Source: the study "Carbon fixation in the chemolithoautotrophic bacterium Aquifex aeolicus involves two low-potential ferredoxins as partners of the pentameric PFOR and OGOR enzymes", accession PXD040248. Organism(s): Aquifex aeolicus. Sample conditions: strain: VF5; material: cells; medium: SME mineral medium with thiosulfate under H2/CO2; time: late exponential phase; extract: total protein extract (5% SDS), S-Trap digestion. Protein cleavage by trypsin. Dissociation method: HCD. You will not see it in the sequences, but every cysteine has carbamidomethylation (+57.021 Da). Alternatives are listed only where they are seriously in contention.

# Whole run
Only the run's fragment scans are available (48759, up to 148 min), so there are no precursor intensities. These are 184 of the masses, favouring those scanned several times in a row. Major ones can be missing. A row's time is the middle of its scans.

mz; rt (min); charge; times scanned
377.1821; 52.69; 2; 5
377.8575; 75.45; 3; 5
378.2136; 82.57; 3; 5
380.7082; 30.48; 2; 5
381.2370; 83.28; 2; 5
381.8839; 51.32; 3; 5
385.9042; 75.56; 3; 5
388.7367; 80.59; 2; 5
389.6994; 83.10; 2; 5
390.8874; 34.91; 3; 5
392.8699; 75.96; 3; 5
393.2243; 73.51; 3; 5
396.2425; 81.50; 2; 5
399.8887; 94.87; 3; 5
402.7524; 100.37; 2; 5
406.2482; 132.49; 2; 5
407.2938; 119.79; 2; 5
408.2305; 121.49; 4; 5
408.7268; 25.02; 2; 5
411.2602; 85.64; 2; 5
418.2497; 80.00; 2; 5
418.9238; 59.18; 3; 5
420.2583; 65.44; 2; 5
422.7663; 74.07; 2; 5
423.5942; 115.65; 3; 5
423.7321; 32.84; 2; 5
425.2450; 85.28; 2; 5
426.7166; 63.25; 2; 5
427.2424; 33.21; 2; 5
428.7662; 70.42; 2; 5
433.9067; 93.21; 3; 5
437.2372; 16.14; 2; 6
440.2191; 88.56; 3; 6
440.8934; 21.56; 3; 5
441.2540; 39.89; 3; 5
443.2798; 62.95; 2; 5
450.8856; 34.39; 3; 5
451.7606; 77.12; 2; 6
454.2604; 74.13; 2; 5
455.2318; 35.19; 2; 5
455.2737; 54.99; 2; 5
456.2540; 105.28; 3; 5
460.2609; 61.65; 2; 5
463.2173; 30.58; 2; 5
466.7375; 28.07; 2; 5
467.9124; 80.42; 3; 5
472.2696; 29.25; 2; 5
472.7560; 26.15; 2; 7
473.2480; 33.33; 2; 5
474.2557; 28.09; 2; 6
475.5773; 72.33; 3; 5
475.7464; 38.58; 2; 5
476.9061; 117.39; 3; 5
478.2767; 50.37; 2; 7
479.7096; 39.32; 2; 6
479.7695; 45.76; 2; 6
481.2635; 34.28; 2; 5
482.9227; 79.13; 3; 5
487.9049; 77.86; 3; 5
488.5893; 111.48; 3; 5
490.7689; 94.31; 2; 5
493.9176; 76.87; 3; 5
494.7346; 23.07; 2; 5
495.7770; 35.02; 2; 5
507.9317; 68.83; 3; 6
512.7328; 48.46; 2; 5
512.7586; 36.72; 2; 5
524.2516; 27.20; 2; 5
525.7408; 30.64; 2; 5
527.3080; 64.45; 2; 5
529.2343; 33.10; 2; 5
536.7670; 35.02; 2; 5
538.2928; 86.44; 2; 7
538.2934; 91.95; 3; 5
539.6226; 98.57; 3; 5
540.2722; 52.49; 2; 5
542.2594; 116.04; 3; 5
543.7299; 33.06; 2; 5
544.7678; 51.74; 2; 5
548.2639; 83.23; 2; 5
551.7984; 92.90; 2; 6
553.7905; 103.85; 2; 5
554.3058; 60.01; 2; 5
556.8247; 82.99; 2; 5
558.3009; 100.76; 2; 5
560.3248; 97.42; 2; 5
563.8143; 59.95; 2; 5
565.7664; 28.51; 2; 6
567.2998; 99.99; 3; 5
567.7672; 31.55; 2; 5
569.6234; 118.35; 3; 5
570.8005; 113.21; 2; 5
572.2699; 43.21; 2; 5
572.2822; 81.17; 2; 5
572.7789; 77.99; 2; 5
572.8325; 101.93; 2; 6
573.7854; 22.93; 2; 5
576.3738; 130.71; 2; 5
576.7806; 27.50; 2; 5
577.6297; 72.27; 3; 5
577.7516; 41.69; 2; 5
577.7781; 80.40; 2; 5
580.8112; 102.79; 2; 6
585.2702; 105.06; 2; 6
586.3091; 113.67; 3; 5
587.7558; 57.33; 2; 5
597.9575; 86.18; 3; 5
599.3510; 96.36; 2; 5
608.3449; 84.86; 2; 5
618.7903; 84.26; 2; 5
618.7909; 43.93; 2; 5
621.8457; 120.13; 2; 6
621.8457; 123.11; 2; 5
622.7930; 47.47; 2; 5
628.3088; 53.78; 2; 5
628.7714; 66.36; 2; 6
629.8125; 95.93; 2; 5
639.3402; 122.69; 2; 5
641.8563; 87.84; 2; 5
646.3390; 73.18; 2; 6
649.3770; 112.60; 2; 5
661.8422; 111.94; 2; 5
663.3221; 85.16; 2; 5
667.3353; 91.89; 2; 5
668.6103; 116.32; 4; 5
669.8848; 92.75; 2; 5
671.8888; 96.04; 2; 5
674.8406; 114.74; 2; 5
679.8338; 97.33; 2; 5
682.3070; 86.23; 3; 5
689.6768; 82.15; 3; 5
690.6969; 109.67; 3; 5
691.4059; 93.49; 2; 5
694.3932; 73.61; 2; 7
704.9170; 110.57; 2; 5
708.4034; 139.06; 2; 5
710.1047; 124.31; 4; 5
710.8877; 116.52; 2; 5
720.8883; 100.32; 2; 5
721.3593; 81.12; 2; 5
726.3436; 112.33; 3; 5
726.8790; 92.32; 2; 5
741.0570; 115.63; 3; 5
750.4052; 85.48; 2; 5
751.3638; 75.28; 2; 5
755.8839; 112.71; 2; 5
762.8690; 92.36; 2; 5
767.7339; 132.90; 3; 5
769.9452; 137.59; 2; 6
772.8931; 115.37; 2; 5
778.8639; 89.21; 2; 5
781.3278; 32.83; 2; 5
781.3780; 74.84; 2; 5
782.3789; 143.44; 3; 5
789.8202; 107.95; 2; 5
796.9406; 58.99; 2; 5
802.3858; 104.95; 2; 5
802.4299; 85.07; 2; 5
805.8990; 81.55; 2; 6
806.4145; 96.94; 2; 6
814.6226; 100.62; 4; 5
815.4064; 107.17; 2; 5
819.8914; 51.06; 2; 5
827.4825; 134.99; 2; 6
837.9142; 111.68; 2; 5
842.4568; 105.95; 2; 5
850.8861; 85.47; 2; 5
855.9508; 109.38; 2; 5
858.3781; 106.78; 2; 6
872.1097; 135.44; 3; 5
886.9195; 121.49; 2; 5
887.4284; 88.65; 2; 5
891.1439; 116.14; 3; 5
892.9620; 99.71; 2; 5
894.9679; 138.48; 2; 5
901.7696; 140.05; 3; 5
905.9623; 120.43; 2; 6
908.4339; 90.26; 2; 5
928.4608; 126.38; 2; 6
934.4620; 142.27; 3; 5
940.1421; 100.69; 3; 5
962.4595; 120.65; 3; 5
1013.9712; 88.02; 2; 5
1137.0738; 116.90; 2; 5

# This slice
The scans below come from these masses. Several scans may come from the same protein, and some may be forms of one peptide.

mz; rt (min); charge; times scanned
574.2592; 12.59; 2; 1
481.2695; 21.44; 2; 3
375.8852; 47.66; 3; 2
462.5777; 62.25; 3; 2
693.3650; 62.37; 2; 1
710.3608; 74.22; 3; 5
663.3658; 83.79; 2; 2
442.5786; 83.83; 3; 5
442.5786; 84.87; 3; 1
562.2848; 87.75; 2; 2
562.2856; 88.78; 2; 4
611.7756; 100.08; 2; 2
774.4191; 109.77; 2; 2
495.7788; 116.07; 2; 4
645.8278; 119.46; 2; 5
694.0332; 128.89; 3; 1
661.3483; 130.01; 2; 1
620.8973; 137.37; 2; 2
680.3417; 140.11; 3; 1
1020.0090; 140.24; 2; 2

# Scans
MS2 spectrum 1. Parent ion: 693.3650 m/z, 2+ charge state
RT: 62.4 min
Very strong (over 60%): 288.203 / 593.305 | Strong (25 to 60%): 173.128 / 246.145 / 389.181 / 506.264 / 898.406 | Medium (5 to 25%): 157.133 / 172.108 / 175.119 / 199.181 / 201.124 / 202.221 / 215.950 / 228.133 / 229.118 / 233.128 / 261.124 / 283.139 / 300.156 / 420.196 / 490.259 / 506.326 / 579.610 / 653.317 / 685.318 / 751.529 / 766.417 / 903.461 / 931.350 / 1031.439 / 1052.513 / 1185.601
Best candidate: TVPGQHIYSDIR
Confidence in the match: firm, 99%
From: Gliding motility protein (mglA1, O67509)
Labelled peaks: 173.128 = a2 | 175.119 = y1 | 201.124 = b2 | 229.118 = internal DI | 283.139 = internal PGQ | 288.203 = y2 | 420.196 = internal PGQH | 490.259 = y4 | 593.305 = y10^2 | 653.317 = y5 | 766.417 = y6 | 903.461 = y7 | 1185.601 = y10

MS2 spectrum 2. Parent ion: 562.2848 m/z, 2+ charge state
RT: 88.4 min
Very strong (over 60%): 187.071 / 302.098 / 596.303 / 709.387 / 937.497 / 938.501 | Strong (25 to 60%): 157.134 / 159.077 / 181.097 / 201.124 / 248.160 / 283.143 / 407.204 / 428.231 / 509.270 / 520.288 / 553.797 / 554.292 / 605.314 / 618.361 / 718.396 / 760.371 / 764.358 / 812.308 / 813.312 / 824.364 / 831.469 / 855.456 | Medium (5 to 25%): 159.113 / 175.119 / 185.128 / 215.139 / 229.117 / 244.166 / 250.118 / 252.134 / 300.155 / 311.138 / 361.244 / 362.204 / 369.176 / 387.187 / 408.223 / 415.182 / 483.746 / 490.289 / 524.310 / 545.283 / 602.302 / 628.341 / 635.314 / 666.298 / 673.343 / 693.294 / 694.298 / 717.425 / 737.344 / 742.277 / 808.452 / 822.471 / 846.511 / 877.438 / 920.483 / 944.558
Best candidate: GEDILSFNTK
Confidence in the match: firm, 99%
From: Gliding motility protein (mglA1, O67509)
Labelled peaks: 159.077 = a2 | 187.071 = b2 | 248.160 = y2 | 302.098 = b3 | 362.204 = y3 | 415.182 = b4 | 509.270 = y4 | 596.303 = y5 | 709.387 = y6 | 822.471 = y7 | 937.497 = y8 | 938.501 = y8 isotope
Likely also present: DALSAGTM[Oxidation]WR [z=2] - 175.119 = y1 | 300.155 = b3 | 387.187 = b4 | 666.298 = y5 | 737.344 = y6

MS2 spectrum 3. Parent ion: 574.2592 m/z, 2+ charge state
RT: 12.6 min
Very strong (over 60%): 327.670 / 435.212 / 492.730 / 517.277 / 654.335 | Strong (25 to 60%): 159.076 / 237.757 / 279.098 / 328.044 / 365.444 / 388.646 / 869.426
Best candidate: YDTNHENVR
Confidence in the match: firm, 99%
From: Uncharacterized protein (aq_1773, O67649)
Labelled peaks: 279.098 = b2 | 327.670 = y5^2 | 435.212 = y7^2 | 492.730 = y8^2 | 517.277 = y4 | 654.335 = y5 | 869.426 = y7

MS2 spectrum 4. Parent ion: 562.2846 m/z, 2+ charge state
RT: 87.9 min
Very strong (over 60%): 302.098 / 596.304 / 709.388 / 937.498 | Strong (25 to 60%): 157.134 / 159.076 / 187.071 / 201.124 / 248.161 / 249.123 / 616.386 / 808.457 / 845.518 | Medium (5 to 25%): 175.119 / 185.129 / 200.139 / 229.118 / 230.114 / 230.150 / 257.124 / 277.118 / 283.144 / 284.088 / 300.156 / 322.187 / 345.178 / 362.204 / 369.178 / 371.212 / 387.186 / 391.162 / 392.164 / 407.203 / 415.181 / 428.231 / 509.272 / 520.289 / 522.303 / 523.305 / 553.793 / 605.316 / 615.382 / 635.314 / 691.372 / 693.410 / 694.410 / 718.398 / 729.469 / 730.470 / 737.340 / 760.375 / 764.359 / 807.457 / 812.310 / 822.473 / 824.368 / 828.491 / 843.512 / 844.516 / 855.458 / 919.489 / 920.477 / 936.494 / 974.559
Same precursor as scan 2. Shared peaks include scan 2's b4, y2, y3, y4, y5, y6, y7 and y8.
Best candidate: GEDILSFNTK
Confidence in the match: firm, 99%
From: Gliding motility protein (mglA1, O67509)
Labelled peaks: 159.076 = a2 | 187.071 = b2 | 201.124 = internal LS | 229.118 = internal DI | 230.150 = y2-18 | 248.161 = y2 | 284.088 = b3-18 | 302.098 = b3 | 345.178 = y3-17 | 362.204 = y3 | 387.186 = a4 | 415.181 = b4 | 509.272 = y4 | 596.304 = y5 | 691.372 = y6-18 | 709.388 = y6 | 822.473 = y7 | 919.489 = y8-18 | 920.477 = y8-17 | 937.498 = y8

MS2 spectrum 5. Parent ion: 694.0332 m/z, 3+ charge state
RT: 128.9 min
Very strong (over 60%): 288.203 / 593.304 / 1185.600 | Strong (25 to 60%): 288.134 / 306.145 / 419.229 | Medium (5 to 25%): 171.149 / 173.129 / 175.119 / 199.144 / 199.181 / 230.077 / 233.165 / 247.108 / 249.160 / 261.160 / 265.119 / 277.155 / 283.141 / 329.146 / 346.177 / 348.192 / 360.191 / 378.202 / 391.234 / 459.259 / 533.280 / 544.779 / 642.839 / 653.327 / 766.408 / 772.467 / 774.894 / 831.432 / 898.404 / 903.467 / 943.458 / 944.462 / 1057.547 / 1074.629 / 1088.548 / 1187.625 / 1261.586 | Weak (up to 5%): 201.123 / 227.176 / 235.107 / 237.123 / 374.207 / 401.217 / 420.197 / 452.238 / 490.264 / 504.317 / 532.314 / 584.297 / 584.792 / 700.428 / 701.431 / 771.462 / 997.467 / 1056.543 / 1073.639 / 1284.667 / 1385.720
Compared with scan 1, the neutral mass is about 694.36 Da heavier. Shared peaks include scan 1's y1, y2, y4, y5, y6, y7, y10 and y10^2.
Best candidate: ASFLIYTVPGQHIYSDIR
Confidence in the match: firm, 99%
From: Gliding motility protein (mglA1, O67509)
Labelled peaks: 173.129 = internal TV-28 | 175.119 = y1 | 199.181 = internal LI-28 | 201.123 = internal TV | 227.176 = internal LI | 233.165 = internal FL-28 | 235.107 = internal SF | 237.123 = y4-17^2 | 247.108 = internal YT-18 | 249.160 = internal IY-28 | 261.160 = internal FL | 265.119 = internal YT | 277.155 = internal IY | 283.141 = internal PGQ | 288.134 = b3-18 | 288.203 = y2 | 306.145 = b3 | 348.192 = internal SFL | 360.191 = internal IYT-18 | 378.202 = internal IYT | 391.234 = a4 | 401.217 = b4-18 | 419.229 = b4 | 420.197 = internal PGQH | 452.238 = y7^2 | 490.264 = y4 | 504.317 = a5 | 532.314 = b5 | 533.280 = internal PGQHI | 544.779 = y9^2 | 584.297 = y10-18^2 | 584.792 = y10-17^2 | 593.304 = y10^2 | 642.839 = y11^2 | 653.327 = y5 | 766.408 = y6 | 774.894 = y13^2 | 831.432 = y14^2 | 903.467 = y7 | 1088.548 = y9 | 1185.600 = y10 | 1284.667 = y11 | 1385.720 = y12

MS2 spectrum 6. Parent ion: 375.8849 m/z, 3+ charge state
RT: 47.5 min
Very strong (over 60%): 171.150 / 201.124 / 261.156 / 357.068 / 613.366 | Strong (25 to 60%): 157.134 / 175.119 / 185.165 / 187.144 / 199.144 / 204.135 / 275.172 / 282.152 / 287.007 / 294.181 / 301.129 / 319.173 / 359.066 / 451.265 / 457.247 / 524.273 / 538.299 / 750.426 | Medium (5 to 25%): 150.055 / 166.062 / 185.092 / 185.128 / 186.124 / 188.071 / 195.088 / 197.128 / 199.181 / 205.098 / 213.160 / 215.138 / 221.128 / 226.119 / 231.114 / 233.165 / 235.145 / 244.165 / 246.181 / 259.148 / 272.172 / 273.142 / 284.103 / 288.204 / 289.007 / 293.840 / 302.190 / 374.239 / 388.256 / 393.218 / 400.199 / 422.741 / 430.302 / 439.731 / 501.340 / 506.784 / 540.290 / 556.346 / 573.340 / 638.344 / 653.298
Best candidate: IVYHGPALAGK
Confidence in the match: firm, 99%
From: Gliding motility protein (mglA1, O67509)
Labelled peaks: 185.165 = a2 | 186.124 = y2-18 | 204.135 = y2 | 213.160 = b2 | 275.172 = y3 | 388.256 = y4 | 457.247 = y9^2 | 506.784 = y10^2 | 556.346 = y6 | 613.366 = y7 | 750.426 = y8

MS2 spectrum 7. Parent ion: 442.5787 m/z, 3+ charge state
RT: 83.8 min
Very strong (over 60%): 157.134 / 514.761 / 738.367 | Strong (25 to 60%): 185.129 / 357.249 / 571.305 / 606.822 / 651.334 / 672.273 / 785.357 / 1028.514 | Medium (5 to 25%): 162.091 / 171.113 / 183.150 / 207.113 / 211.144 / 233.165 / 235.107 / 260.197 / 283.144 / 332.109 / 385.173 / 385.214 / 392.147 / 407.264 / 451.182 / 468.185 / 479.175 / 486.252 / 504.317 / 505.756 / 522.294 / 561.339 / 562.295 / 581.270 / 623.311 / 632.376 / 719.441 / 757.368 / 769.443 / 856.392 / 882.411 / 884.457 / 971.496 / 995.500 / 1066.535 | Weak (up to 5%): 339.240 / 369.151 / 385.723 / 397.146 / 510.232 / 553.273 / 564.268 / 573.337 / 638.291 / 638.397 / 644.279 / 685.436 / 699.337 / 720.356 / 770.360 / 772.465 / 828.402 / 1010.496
Best candidate: IAIGSDHAGFPLK
Confidence in the match: firm, 99%
From: Ribose 5-phosphate isomerase B (rpiB, O67211)
Labelled peaks: 157.134 = a2 | 171.113 = internal IG | 183.150 = internal PL-28 | 185.129 = b2 | 211.144 = internal PL | 260.197 = y2 | 339.240 = y3-18 | 357.249 = y3 | 397.146 = internal GSDH | 486.252 = y9^2 | 504.317 = y4 | 505.756 = y10-18^2 | 514.761 = y10^2 | 561.339 = y5 | 562.295 = y11-18^2 | 571.305 = y11^2 | 606.822 = y12^2 | 632.376 = y6 | 769.443 = y7 | 884.457 = y8 | 971.496 = y9 | 1010.496 = y10-18 | 1028.514 = y10 | 1066.535 = b11

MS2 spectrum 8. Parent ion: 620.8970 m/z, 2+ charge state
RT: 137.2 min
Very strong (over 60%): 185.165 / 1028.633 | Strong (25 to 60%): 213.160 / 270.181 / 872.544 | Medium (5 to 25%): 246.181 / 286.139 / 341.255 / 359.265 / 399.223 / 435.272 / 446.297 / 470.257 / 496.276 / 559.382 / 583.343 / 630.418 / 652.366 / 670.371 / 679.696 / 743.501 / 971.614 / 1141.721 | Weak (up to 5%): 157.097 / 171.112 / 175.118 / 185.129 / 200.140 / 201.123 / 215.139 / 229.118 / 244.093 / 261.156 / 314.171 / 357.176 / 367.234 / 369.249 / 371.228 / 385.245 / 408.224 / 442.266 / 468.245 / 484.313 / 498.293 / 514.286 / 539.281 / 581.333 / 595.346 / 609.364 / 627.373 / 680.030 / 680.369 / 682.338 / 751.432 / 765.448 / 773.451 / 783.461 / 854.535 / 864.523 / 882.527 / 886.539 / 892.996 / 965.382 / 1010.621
Best candidate: VLGVELALSIVK
Confidence in the match: firm, 99%
From: Ribose 5-phosphate isomerase B (rpiB, O67211)
Labelled peaks: 157.097 = internal GV | 171.112 = internal LG | 185.129 = internal LA | 185.165 = a2 | 201.123 = internal LS | 213.160 = b2 | 229.118 = internal VE | 246.181 = y2 | 270.181 = b3 | 286.139 = internal GVE | 314.171 = internal ELA | 341.255 = y3-18 | 359.265 = y3 | 369.249 = b4 | 385.245 = internal LALS | 399.223 = internal LGVE | 446.297 = y4 | 498.293 = b5 | 559.382 = y5 | 630.418 = y6 | 743.501 = y7 | 854.535 = y8-18 | 864.523 = b9-18 | 872.544 = y8 | 882.527 = b9 | 971.614 = y9 | 1010.621 = y10-18 | 1028.633 = y10 | 1141.721 = y11

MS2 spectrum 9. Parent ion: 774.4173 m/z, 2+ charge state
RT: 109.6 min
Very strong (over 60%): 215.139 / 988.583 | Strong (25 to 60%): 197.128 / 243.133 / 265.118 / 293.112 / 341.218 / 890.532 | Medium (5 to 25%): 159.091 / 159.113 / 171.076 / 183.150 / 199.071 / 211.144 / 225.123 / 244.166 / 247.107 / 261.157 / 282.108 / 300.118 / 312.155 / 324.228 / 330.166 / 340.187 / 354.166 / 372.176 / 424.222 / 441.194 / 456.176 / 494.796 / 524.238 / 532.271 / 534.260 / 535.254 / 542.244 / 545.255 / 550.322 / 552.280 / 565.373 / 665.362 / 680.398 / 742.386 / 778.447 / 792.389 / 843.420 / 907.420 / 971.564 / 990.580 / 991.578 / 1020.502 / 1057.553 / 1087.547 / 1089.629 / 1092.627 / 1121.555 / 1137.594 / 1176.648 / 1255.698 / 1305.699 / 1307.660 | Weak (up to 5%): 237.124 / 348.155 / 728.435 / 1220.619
Best candidate: EIESTPILLQYNK
Confidence in the match: firm, 99%
From: Gliding motility protein (mglA1, O67509)
Labelled peaks: 183.150 = internal PI-28 | 211.144 = internal PI | 215.139 = a2 | 225.123 = b2-18 | 243.133 = b2 | 261.157 = y2 | 312.155 = internal IES-18 | 324.228 = internal PIL | 330.166 = internal IES | 354.166 = b3-18 | 372.176 = b3 | 424.222 = y3 | 441.194 = b4-18 | 494.796 = y8^2 | 535.254 = y4-17 | 542.244 = b5-18 | 552.280 = y4 | 565.373 = internal PILLQ | 665.362 = y5 | 728.435 = internal PILLQY | 778.447 = y6 | 971.564 = y8-17 | 988.583 = y8 | 1089.629 = y9 | 1176.648 = y10 | 1305.699 = y11
Likely also present: YEYTTPLPEIPPK [z=2] - 244.166 = y2 | 293.112 = b2 | 341.218 = y3 | 456.176 = b3 | 680.398 = y6 | 890.532 = y8 | 991.578 = y9 | 1092.627 = y10 | 1255.698 = y11

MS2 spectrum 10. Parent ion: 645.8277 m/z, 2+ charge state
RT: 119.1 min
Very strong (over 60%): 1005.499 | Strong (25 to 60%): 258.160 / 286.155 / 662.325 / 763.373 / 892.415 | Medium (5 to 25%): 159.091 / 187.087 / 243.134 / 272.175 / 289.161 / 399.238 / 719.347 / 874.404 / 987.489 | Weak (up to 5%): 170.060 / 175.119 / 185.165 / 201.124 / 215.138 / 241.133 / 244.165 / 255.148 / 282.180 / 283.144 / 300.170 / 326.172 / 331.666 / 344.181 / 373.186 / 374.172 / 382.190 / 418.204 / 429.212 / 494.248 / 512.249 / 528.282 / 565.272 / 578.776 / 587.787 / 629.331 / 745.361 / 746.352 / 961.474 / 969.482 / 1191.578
Best candidate: VWLETPFEGGR
Confidence in the match: firm, 99%
From: Ribose 5-phosphate isomerase B (rpiB, O67211)
Labelled peaks: 159.091 = W immonium | 175.119 = y1 | 215.138 = internal LE-28 | 243.134 = internal LE | 258.160 = a2 | 272.175 = internal WL-28 | 286.155 = b2 | 289.161 = y3 | 300.170 = internal WL | 326.172 = internal LET-18 | 331.666 = y6^2 | 344.181 = internal LET | 373.186 = y7-18^2 | 374.172 = internal PFE | 382.190 = y7^2 | 399.238 = b3 | 418.204 = y4 | 429.212 = internal WLE | 494.248 = y9-18^2 | 528.282 = b4 | 565.272 = y5 | 629.331 = b5 | 662.325 = y6 | 745.361 = y7-18 | 746.352 = y7-17 | 763.373 = y7 | 874.404 = y8-18 | 892.415 = y8 | 987.489 = y9-18 | 1005.499 = y9 | 1191.578 = y10

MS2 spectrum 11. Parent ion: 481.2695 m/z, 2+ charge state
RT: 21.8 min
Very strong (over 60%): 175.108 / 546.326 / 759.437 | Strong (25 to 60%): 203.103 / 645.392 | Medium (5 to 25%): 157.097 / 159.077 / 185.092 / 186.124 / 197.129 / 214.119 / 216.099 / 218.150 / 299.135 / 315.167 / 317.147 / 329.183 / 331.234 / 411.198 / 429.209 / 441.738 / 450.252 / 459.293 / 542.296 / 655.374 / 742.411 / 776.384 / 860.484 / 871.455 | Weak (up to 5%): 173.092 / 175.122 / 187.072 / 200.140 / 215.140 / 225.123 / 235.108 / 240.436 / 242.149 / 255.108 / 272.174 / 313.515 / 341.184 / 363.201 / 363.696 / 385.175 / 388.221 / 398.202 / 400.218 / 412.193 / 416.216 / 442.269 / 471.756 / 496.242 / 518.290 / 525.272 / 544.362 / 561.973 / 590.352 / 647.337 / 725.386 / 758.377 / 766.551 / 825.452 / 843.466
Best candidate: TTNVSQIAK
Confidence in the match: firm, 99%
From: Gliding motility protein (mglA1, O67509)
Labelled peaks: 175.108 = a2 | 185.092 = b2-18 | 186.124 = internal NV-28 | 200.140 = y2-18 | 203.103 = b2 | 214.119 = internal NV | 216.099 = internal TN | 218.150 = y2 | 242.149 = internal QI | 299.135 = b3-18 | 315.167 = internal TNV | 317.147 = b3 | 329.183 = internal SQI | 331.234 = y3 | 388.221 = a4 | 398.202 = b4-18 | 400.218 = internal SQIA | 416.216 = b4 | 429.209 = internal NVSQ | 442.269 = y4-17 | 459.293 = y4 | 546.326 = y5 | 645.392 = y6 | 742.411 = y7-17 | 759.437 = y7 | 860.484 = y8

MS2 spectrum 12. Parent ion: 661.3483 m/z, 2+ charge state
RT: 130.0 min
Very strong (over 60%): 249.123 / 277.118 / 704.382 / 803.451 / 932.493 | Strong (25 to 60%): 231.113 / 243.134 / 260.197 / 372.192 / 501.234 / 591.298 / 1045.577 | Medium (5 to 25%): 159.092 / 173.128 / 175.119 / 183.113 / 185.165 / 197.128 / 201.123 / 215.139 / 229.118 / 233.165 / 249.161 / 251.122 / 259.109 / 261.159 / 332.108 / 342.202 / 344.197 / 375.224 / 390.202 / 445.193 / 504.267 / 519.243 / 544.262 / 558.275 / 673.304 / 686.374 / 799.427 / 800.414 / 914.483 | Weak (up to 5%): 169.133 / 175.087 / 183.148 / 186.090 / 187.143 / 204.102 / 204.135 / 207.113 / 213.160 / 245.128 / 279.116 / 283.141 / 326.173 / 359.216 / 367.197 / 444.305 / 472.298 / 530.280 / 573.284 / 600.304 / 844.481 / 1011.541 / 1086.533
Best candidate: EFIEVLSEDLK
Confidence in the match: firm, 99%
From: Gliding motility protein (mglA1, O67509)
Labelled peaks: 173.128 = internal LS-28 | 183.113 = internal LS-18 | 185.165 = internal VL-28 | 201.123 = internal LS | 213.160 = internal VL | 215.139 = internal IE-28 | 229.118 = internal EV | 233.165 = internal FI-28 | 243.134 = internal IE | 249.123 = a2 | 259.109 = b2-18 | 260.197 = y2 | 261.159 = internal FI | 277.118 = b2 | 332.108 = internal SED | 342.202 = internal IEV | 372.192 = b3-18 | 375.224 = y3 | 390.202 = b3 | 445.193 = internal LSED | 501.234 = b4-18 | 504.267 = y4 | 519.243 = b4 | 573.284 = y5-18 | 591.298 = y5 | 600.304 = b5-18 | 686.374 = y6-18 | 704.382 = y6 | 800.414 = b7-18 | 803.451 = y7 | 914.483 = y8-18 | 932.493 = y8 | 1045.577 = y9

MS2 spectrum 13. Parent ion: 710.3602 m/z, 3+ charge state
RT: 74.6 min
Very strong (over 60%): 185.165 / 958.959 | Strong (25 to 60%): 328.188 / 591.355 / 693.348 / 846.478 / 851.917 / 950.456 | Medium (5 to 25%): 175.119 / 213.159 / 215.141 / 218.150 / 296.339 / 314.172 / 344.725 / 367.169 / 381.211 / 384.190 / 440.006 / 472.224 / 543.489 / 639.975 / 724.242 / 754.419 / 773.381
Best candidate: VIDVGTHAQESTHYPIYAK
Confidence in the match: good, 90%
From: Ribose 5-phosphate isomerase B (rpiB, O67211)
Labelled peaks: 185.165 = a2 | 213.159 = b2 | 218.150 = y2 | 328.188 = b3 | 381.211 = y3 | 591.355 = y5 | 754.419 = y6 | 851.917 = y15^2 | 950.456 = y17-17^2 | 958.959 = y17^2

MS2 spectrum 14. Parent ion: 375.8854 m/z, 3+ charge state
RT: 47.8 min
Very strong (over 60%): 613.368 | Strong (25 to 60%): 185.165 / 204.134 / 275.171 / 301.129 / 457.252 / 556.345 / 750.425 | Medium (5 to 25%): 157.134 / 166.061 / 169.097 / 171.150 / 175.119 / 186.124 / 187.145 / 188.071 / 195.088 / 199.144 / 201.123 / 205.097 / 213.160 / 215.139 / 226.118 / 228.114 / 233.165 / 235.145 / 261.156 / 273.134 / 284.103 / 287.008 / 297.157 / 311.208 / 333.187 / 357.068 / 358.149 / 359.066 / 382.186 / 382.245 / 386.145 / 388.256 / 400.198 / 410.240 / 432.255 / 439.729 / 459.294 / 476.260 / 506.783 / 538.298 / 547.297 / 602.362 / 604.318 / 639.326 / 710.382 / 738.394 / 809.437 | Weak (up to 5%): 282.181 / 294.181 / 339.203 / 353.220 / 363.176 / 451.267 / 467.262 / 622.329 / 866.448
Same precursor as scan 6 and at about the same time. Shared peaks include scan 6's y2, y3, y4, y6, y7, y8, y9^2 and y10^2.
Best candidate: IVYHGPALAGK
Confidence in the match: firm, 99%
From: Gliding motility protein (mglA1, O67509)
Labelled peaks: 169.097 = internal PA | 185.165 = a2 | 186.124 = y2-18 | 195.088 = internal HG | 204.134 = y2 | 213.160 = b2 | 226.118 = internal GPA | 273.134 = internal YH-28 | 275.171 = y3 | 282.181 = internal PAL | 301.129 = internal YH | 339.203 = internal GPAL | 353.220 = internal PALA | 358.149 = internal YHG | 363.176 = internal HGPA | 388.256 = y4 | 400.198 = internal VYH | 410.240 = internal PALAG | 457.252 = y9^2 | 459.294 = y5 | 506.783 = y10^2 | 556.345 = y6 | 613.368 = y7 | 738.394 = b7 | 750.425 = y8

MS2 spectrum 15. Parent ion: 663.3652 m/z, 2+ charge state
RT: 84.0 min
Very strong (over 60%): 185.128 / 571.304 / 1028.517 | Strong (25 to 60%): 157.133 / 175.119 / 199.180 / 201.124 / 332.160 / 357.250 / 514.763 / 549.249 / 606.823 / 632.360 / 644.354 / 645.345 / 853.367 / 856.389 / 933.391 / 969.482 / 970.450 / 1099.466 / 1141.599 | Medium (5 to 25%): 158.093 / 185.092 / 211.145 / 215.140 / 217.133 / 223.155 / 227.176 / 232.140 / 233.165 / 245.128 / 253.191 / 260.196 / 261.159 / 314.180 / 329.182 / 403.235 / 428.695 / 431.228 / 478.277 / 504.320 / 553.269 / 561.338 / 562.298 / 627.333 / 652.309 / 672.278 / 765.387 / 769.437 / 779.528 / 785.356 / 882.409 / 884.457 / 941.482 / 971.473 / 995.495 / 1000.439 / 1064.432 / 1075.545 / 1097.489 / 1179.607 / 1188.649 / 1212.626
Same neutral mass as scan 7, in a different charge state and at about the same time. The peaks in common include that scan's y4, y5, y7, y8, y10, y10^2, y11^2 and y12^2.
Best candidate: IAIGSDHAGFPLK
Confidence in the match: firm, 99%
From: Ribose 5-phosphate isomerase B (rpiB, O67211)
Labelled peaks: 157.133 = a2 | 185.128 = b2 | 260.196 = y2 | 329.182 = internal AIGS | 357.250 = y3 | 504.320 = y4 | 514.763 = y10^2 | 561.338 = y5 | 562.298 = y11-18^2 | 571.304 = y11^2 | 606.823 = y12^2 | 765.387 = b8 | 769.437 = y7 | 884.457 = y8 | 941.482 = a10 | 969.482 = b10 | 1028.517 = y10 | 1141.599 = y11 | 1179.607 = b12 | 1212.626 = y12

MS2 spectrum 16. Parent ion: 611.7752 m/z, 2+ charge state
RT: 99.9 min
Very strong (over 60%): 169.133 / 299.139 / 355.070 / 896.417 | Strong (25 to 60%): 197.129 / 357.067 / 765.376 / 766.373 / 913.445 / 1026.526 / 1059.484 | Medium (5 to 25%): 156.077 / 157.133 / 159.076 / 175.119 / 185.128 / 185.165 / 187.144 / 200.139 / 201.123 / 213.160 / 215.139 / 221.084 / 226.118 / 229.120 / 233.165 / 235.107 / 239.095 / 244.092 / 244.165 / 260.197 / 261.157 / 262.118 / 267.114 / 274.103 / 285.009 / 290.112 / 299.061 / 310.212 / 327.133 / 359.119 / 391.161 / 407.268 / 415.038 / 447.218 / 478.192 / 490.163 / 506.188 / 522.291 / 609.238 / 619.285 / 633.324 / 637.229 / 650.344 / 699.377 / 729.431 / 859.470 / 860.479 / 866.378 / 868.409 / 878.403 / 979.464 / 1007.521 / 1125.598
Best candidate: YYMDQDFIK
Confidence in the match: firm, 99%
From: Uncharacterized protein (aq_1773, O67649)
Labelled peaks: 260.197 = y2 | 299.139 = a2 | 327.133 = b2 | 359.119 = internal DQD | 391.161 = internal QDF | 407.268 = y3 | 490.163 = internal MDQD | 506.188 = internal DQDF | 522.291 = y4 | 633.324 = y5-17 | 650.344 = y5 | 765.376 = y6 | 878.403 = y7-18 | 896.417 = y7 | 1059.484 = y8

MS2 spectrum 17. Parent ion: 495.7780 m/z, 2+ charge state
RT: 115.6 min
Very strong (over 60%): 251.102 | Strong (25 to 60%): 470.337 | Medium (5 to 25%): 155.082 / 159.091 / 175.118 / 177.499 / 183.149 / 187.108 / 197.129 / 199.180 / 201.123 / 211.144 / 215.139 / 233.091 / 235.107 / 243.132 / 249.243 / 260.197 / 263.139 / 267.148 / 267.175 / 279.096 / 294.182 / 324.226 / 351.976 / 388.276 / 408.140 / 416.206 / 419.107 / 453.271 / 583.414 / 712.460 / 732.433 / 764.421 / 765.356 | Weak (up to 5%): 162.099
Best candidate: DYEIPILK
Confidence in the match: firm, 99%
From: Uncharacterized protein (aq_1773, O67649)
Labelled peaks: 183.149 = internal IP-28 | 211.144 = internal IP | 215.139 = internal EI-28 | 243.132 = internal EI | 251.102 = a2 | 260.197 = y2 | 279.096 = b2 | 324.226 = internal IPI | 408.140 = b3 | 453.271 = internal EIPI | 470.337 = y4 | 583.414 = y5 | 712.460 = y6

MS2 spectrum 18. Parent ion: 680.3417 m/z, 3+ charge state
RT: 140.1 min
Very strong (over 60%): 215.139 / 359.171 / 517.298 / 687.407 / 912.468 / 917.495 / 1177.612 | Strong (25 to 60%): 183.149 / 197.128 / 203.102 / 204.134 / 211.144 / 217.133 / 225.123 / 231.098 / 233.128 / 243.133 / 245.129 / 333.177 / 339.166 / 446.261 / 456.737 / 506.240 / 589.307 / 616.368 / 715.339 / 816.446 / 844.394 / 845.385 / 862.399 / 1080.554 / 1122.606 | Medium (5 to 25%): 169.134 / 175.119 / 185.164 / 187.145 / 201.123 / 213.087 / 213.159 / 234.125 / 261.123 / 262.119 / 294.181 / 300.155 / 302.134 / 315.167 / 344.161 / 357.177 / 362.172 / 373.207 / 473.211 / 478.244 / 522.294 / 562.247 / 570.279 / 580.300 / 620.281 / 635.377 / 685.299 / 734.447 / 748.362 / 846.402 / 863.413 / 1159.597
Best candidate: ELNPFNFPYTEAVALEGK
Confidence in the match: firm, 99%
From: Gliding motility protein (mglA1, O67509)
Labelled peaks: 203.102 = internal TE-28 | 204.134 = y2 | 213.087 = internal TE-18 | 215.139 = a2 | 217.133 = internal PF-28 | 225.123 = b2-18 | 231.098 = internal TE | 233.128 = internal PY-28 | 234.125 = internal FN-28 | 243.133 = b2 | 245.129 = internal PF | 261.123 = internal PY | 262.119 = internal FN | 300.155 = internal EAV | 302.134 = internal TEA | 315.167 = y3-18 | 333.177 = y3 | 339.166 = b3-18 | 344.161 = internal PYT-18 | 357.177 = b3 | 359.171 = internal NPF | 362.172 = internal PYT | 446.261 = y4 | 473.211 = internal NPFN | 506.240 = internal PFNF | 517.298 = y5 | 562.247 = internal PYTEA | 580.300 = y11-18^2 | 589.307 = y11^2 | 616.368 = y6 | 687.407 = y7 | 715.339 = b6 | 816.446 = y8 | 844.394 = b7-18 | 845.385 = b7-17 | 917.495 = y9 | 1080.554 = y10 | 1159.597 = y11-18 | 1177.612 = y11

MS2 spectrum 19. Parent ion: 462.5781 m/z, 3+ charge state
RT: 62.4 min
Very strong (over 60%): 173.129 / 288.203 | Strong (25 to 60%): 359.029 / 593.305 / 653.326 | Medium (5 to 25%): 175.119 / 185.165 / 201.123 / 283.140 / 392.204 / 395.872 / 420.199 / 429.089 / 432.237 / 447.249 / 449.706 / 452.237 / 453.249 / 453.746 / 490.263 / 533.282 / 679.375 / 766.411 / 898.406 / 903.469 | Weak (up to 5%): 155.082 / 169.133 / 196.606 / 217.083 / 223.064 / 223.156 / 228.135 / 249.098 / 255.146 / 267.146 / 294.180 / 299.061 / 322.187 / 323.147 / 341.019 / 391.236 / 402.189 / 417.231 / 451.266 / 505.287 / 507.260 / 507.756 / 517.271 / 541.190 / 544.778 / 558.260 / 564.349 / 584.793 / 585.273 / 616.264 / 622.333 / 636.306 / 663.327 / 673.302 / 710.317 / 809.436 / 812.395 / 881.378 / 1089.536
Same neutral mass as scan 1, in a different charge state and at about the same time. Recurring here: that scan's b2, y1, y2, y4, y5, y6, y7 and y10^2.
Best candidate: TVPGQHIYSDIR
Confidence in the match: firm, 99%
From: Gliding motility protein (mglA1, O67509)
Labelled peaks: 155.082 = internal PG | 173.129 = a2 | 175.119 = y1 | 201.123 = b2 | 283.140 = internal PGQ | 288.203 = y2 | 323.147 = internal GQH | 395.872 = y10^3 | 420.199 = internal PGQH | 452.237 = y7^2 | 490.263 = y4 | 507.260 = y8-18^2 | 507.756 = y8-17^2 | 533.282 = internal PGQHI | 544.778 = y9^2 | 584.793 = y10-17^2 | 593.305 = y10^2 | 653.326 = y5 | 766.411 = y6 | 903.469 = y7

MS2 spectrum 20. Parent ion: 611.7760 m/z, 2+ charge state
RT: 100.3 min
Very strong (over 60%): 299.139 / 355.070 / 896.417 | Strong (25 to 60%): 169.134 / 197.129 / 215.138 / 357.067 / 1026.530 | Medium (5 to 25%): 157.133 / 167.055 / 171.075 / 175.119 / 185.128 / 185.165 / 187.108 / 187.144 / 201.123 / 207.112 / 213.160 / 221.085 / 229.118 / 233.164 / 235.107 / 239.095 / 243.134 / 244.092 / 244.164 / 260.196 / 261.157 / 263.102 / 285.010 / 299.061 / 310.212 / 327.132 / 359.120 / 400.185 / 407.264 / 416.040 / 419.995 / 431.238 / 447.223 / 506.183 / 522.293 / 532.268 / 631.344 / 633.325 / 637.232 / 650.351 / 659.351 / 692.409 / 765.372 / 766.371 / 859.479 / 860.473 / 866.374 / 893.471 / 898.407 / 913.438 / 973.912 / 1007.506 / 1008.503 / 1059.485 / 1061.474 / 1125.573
Same precursor as scan 16 and at about the same time. The peaks in common include scan 16's b2, y2, y3, y4, y5, y6, y7 and y8.
Best candidate: YYMDQDFIK
Confidence in the match: firm, 99%
From: Uncharacterized protein (aq_1773, O67649)
Labelled peaks: 260.196 = y2 | 299.139 = a2 | 327.132 = b2 | 359.120 = internal DQD | 407.264 = y3 | 522.293 = y4 | 633.325 = y5-17 | 650.351 = y5 | 765.372 = y6 | 896.417 = y7 | 1059.485 = y8

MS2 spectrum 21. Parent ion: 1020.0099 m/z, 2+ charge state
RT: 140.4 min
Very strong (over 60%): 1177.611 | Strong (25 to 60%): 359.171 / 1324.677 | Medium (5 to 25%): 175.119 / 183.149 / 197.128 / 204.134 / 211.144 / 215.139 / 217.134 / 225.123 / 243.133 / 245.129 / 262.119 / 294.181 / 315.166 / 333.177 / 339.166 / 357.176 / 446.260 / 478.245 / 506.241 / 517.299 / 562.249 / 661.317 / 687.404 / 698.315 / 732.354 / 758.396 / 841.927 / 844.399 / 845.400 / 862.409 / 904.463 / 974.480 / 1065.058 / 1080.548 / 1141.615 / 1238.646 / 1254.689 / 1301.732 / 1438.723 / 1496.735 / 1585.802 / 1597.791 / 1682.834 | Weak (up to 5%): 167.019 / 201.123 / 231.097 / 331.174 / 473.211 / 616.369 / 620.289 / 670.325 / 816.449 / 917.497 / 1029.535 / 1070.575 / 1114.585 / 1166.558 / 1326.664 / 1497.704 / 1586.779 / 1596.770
The same neutral mass as scan 18, at another charge and at about the same time. The peaks in common include that scan's y4, y5, y6, y7, y8, y9, y10 and y11.
Best candidate: ELNPFNFPYTEAVALEGK
Confidence in the match: firm, 99%
From: Gliding motility protein (mglA1, O67509)
Labelled peaks: 204.134 = y2 | 215.139 = a2 | 217.134 = internal PF-28 | 225.123 = b2-18 | 231.097 = internal TE | 243.133 = b2 | 245.129 = internal PF | 262.119 = internal FN | 315.166 = y3-18 | 333.177 = y3 | 339.166 = b3-18 | 357.176 = b3 | 359.171 = internal NPF | 446.260 = y4 | 473.211 = internal NPFN | 506.241 = internal PFNF | 517.299 = y5 | 562.249 = internal PYTEA | 616.369 = y6 | 661.317 = internal PYTEAV | 687.404 = y7 | 698.315 = b6-17 | 816.449 = y8 | 841.927 = y15^2 | 844.399 = b7-18 | 845.400 = b7-18 isotope | 862.409 = b7 | 917.497 = y9 | 1080.548 = y10 | 1177.611 = y11 | 1324.677 = y12 | 1438.723 = y13 | 1585.802 = y14 | 1682.834 = y15

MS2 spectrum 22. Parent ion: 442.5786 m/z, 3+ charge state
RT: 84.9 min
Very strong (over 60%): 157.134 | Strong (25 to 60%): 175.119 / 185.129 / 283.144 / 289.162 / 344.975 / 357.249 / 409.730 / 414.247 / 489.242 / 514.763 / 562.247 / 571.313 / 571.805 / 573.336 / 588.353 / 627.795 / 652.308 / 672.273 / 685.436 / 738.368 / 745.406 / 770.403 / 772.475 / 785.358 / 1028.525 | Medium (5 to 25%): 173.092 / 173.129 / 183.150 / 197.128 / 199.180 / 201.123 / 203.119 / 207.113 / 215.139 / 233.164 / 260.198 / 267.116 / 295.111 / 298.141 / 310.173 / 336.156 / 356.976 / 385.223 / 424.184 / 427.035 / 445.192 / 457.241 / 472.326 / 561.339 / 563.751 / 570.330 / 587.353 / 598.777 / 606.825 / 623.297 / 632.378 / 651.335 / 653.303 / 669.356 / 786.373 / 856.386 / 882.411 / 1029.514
Same precursor as scan 7. Shared peaks include that scan's y2, y3, y5, y6, y10, y10^2, y11^2 and y12^2.
Best candidate: IAIGSDHAGFPLK
Confidence in the match: firm, 99%
From: Ribose 5-phosphate isomerase B (rpiB, O67211)
Labelled peaks: 157.134 = a2 | 185.129 = b2 | 260.198 = y2 | 357.249 = y3 | 385.223 = y7^2 | 514.763 = y10^2 | 561.339 = y5 | 571.313 = y11^2 | 606.825 = y12^2 | 632.378 = y6 | 1028.525 = y10

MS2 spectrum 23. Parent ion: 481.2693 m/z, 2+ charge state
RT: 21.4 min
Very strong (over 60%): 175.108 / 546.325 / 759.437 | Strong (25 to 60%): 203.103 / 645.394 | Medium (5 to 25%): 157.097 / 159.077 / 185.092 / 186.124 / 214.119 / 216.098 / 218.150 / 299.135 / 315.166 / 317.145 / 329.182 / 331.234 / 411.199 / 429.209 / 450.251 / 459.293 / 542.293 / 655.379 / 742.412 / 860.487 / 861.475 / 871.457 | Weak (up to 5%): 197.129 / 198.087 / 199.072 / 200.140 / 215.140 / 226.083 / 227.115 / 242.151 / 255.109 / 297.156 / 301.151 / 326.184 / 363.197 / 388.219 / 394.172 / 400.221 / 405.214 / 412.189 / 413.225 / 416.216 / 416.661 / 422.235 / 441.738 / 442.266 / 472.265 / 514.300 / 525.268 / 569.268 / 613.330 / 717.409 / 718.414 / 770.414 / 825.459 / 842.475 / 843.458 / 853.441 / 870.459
Same precursor as scan 11 and at about the same time. The peaks in common include scan 11's b4, y2, y3, y4, y5, y6, y7 and y8.
Best candidate: TTNVSQIAK
Confidence in the match: firm, 99%
From: Gliding motility protein (mglA1, O67509)
Labelled peaks: 175.108 = a2 | 185.092 = b2-18 | 186.124 = internal NV-28 | 198.087 = internal TN-18 | 200.140 = y2-18 | 203.103 = b2 | 214.119 = internal NV | 216.098 = internal TN | 218.150 = y2 | 242.151 = internal QI | 297.156 = internal TNV-18 | 299.135 = b3-18 | 301.151 = internal NVS | 315.166 = internal TNV | 317.145 = b3 | 329.182 = internal SQI | 331.234 = y3 | 388.219 = a4 | 400.221 = internal SQIA | 416.216 = b4 | 422.235 = y8-17^2 | 429.209 = internal NVSQ | 442.266 = y4-17 | 459.293 = y4 | 472.265 = p-18^2 | 546.325 = y5 | 645.394 = y6 | 742.412 = y7-17 | 759.437 = y7 | 842.475 = y8-18 | 843.458 = y8-17 | 860.487 = y8

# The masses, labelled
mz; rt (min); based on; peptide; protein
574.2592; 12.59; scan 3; YDTNHENVR; Uncharacterized protein (O67649)
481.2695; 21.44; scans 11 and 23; TTNVSQIAK; mglA1
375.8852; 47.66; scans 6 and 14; IVYHGPALAGK; mglA1
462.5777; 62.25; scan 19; TVPGQHIYSDIR; mglA1
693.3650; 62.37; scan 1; TVPGQHIYSDIR; mglA1
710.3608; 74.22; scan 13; VIDVGTHAQESTHYPIYAK; rpiB
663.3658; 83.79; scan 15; IAIGSDHAGFPLK; rpiB
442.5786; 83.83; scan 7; IAIGSDHAGFPLK; rpiB
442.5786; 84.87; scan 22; IAIGSDHAGFPLK; rpiB
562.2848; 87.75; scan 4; GEDILSFNTK; mglA1
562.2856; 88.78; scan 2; GEDILSFNTK; mglA1
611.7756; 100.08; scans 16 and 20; YYMDQDFIK; Uncharacterized protein (O67649)
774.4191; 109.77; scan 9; EIESTPILLQYNK; mglA1
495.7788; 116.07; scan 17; DYEIPILK; Uncharacterized protein (O67649)
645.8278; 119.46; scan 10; VWLETPFEGGR; rpiB
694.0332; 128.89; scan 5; ASFLIYTVPGQHIYSDIR; mglA1
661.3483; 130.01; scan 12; EFIEVLSEDLK; mglA1
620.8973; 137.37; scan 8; VLGVELALSIVK; rpiB
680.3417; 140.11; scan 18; ELNPFNFPYTEAVALEGK; mglA1
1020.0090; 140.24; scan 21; ELNPFNFPYTEAVALEGK; mglA1

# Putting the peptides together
- Scans 1, 2, 4, 5, 6, 9, 11, 12, 14, 18, 19, 21 and 23: 8 peptides of Gliding motility protein (mglA1, O67509). These scans cover residues 14-33, 36-45, 66-83, 109-119, 124-136 and 151-168 of its 190 residues.
- Scans 3, 16, 17 and 20: 3 peptides of Uncharacterized protein (aq_1773, O67649). These scans cover residues 16-23, 84-92 and 97-105 of its 246 residues.
- Scans 7, 8, 10, 13, 15 and 22: 4 peptides of Ribose 5-phosphate isomerase B (rpiB, O67211). These scans cover residues 3-15, 29-47 and 110-132 of its 154 residues.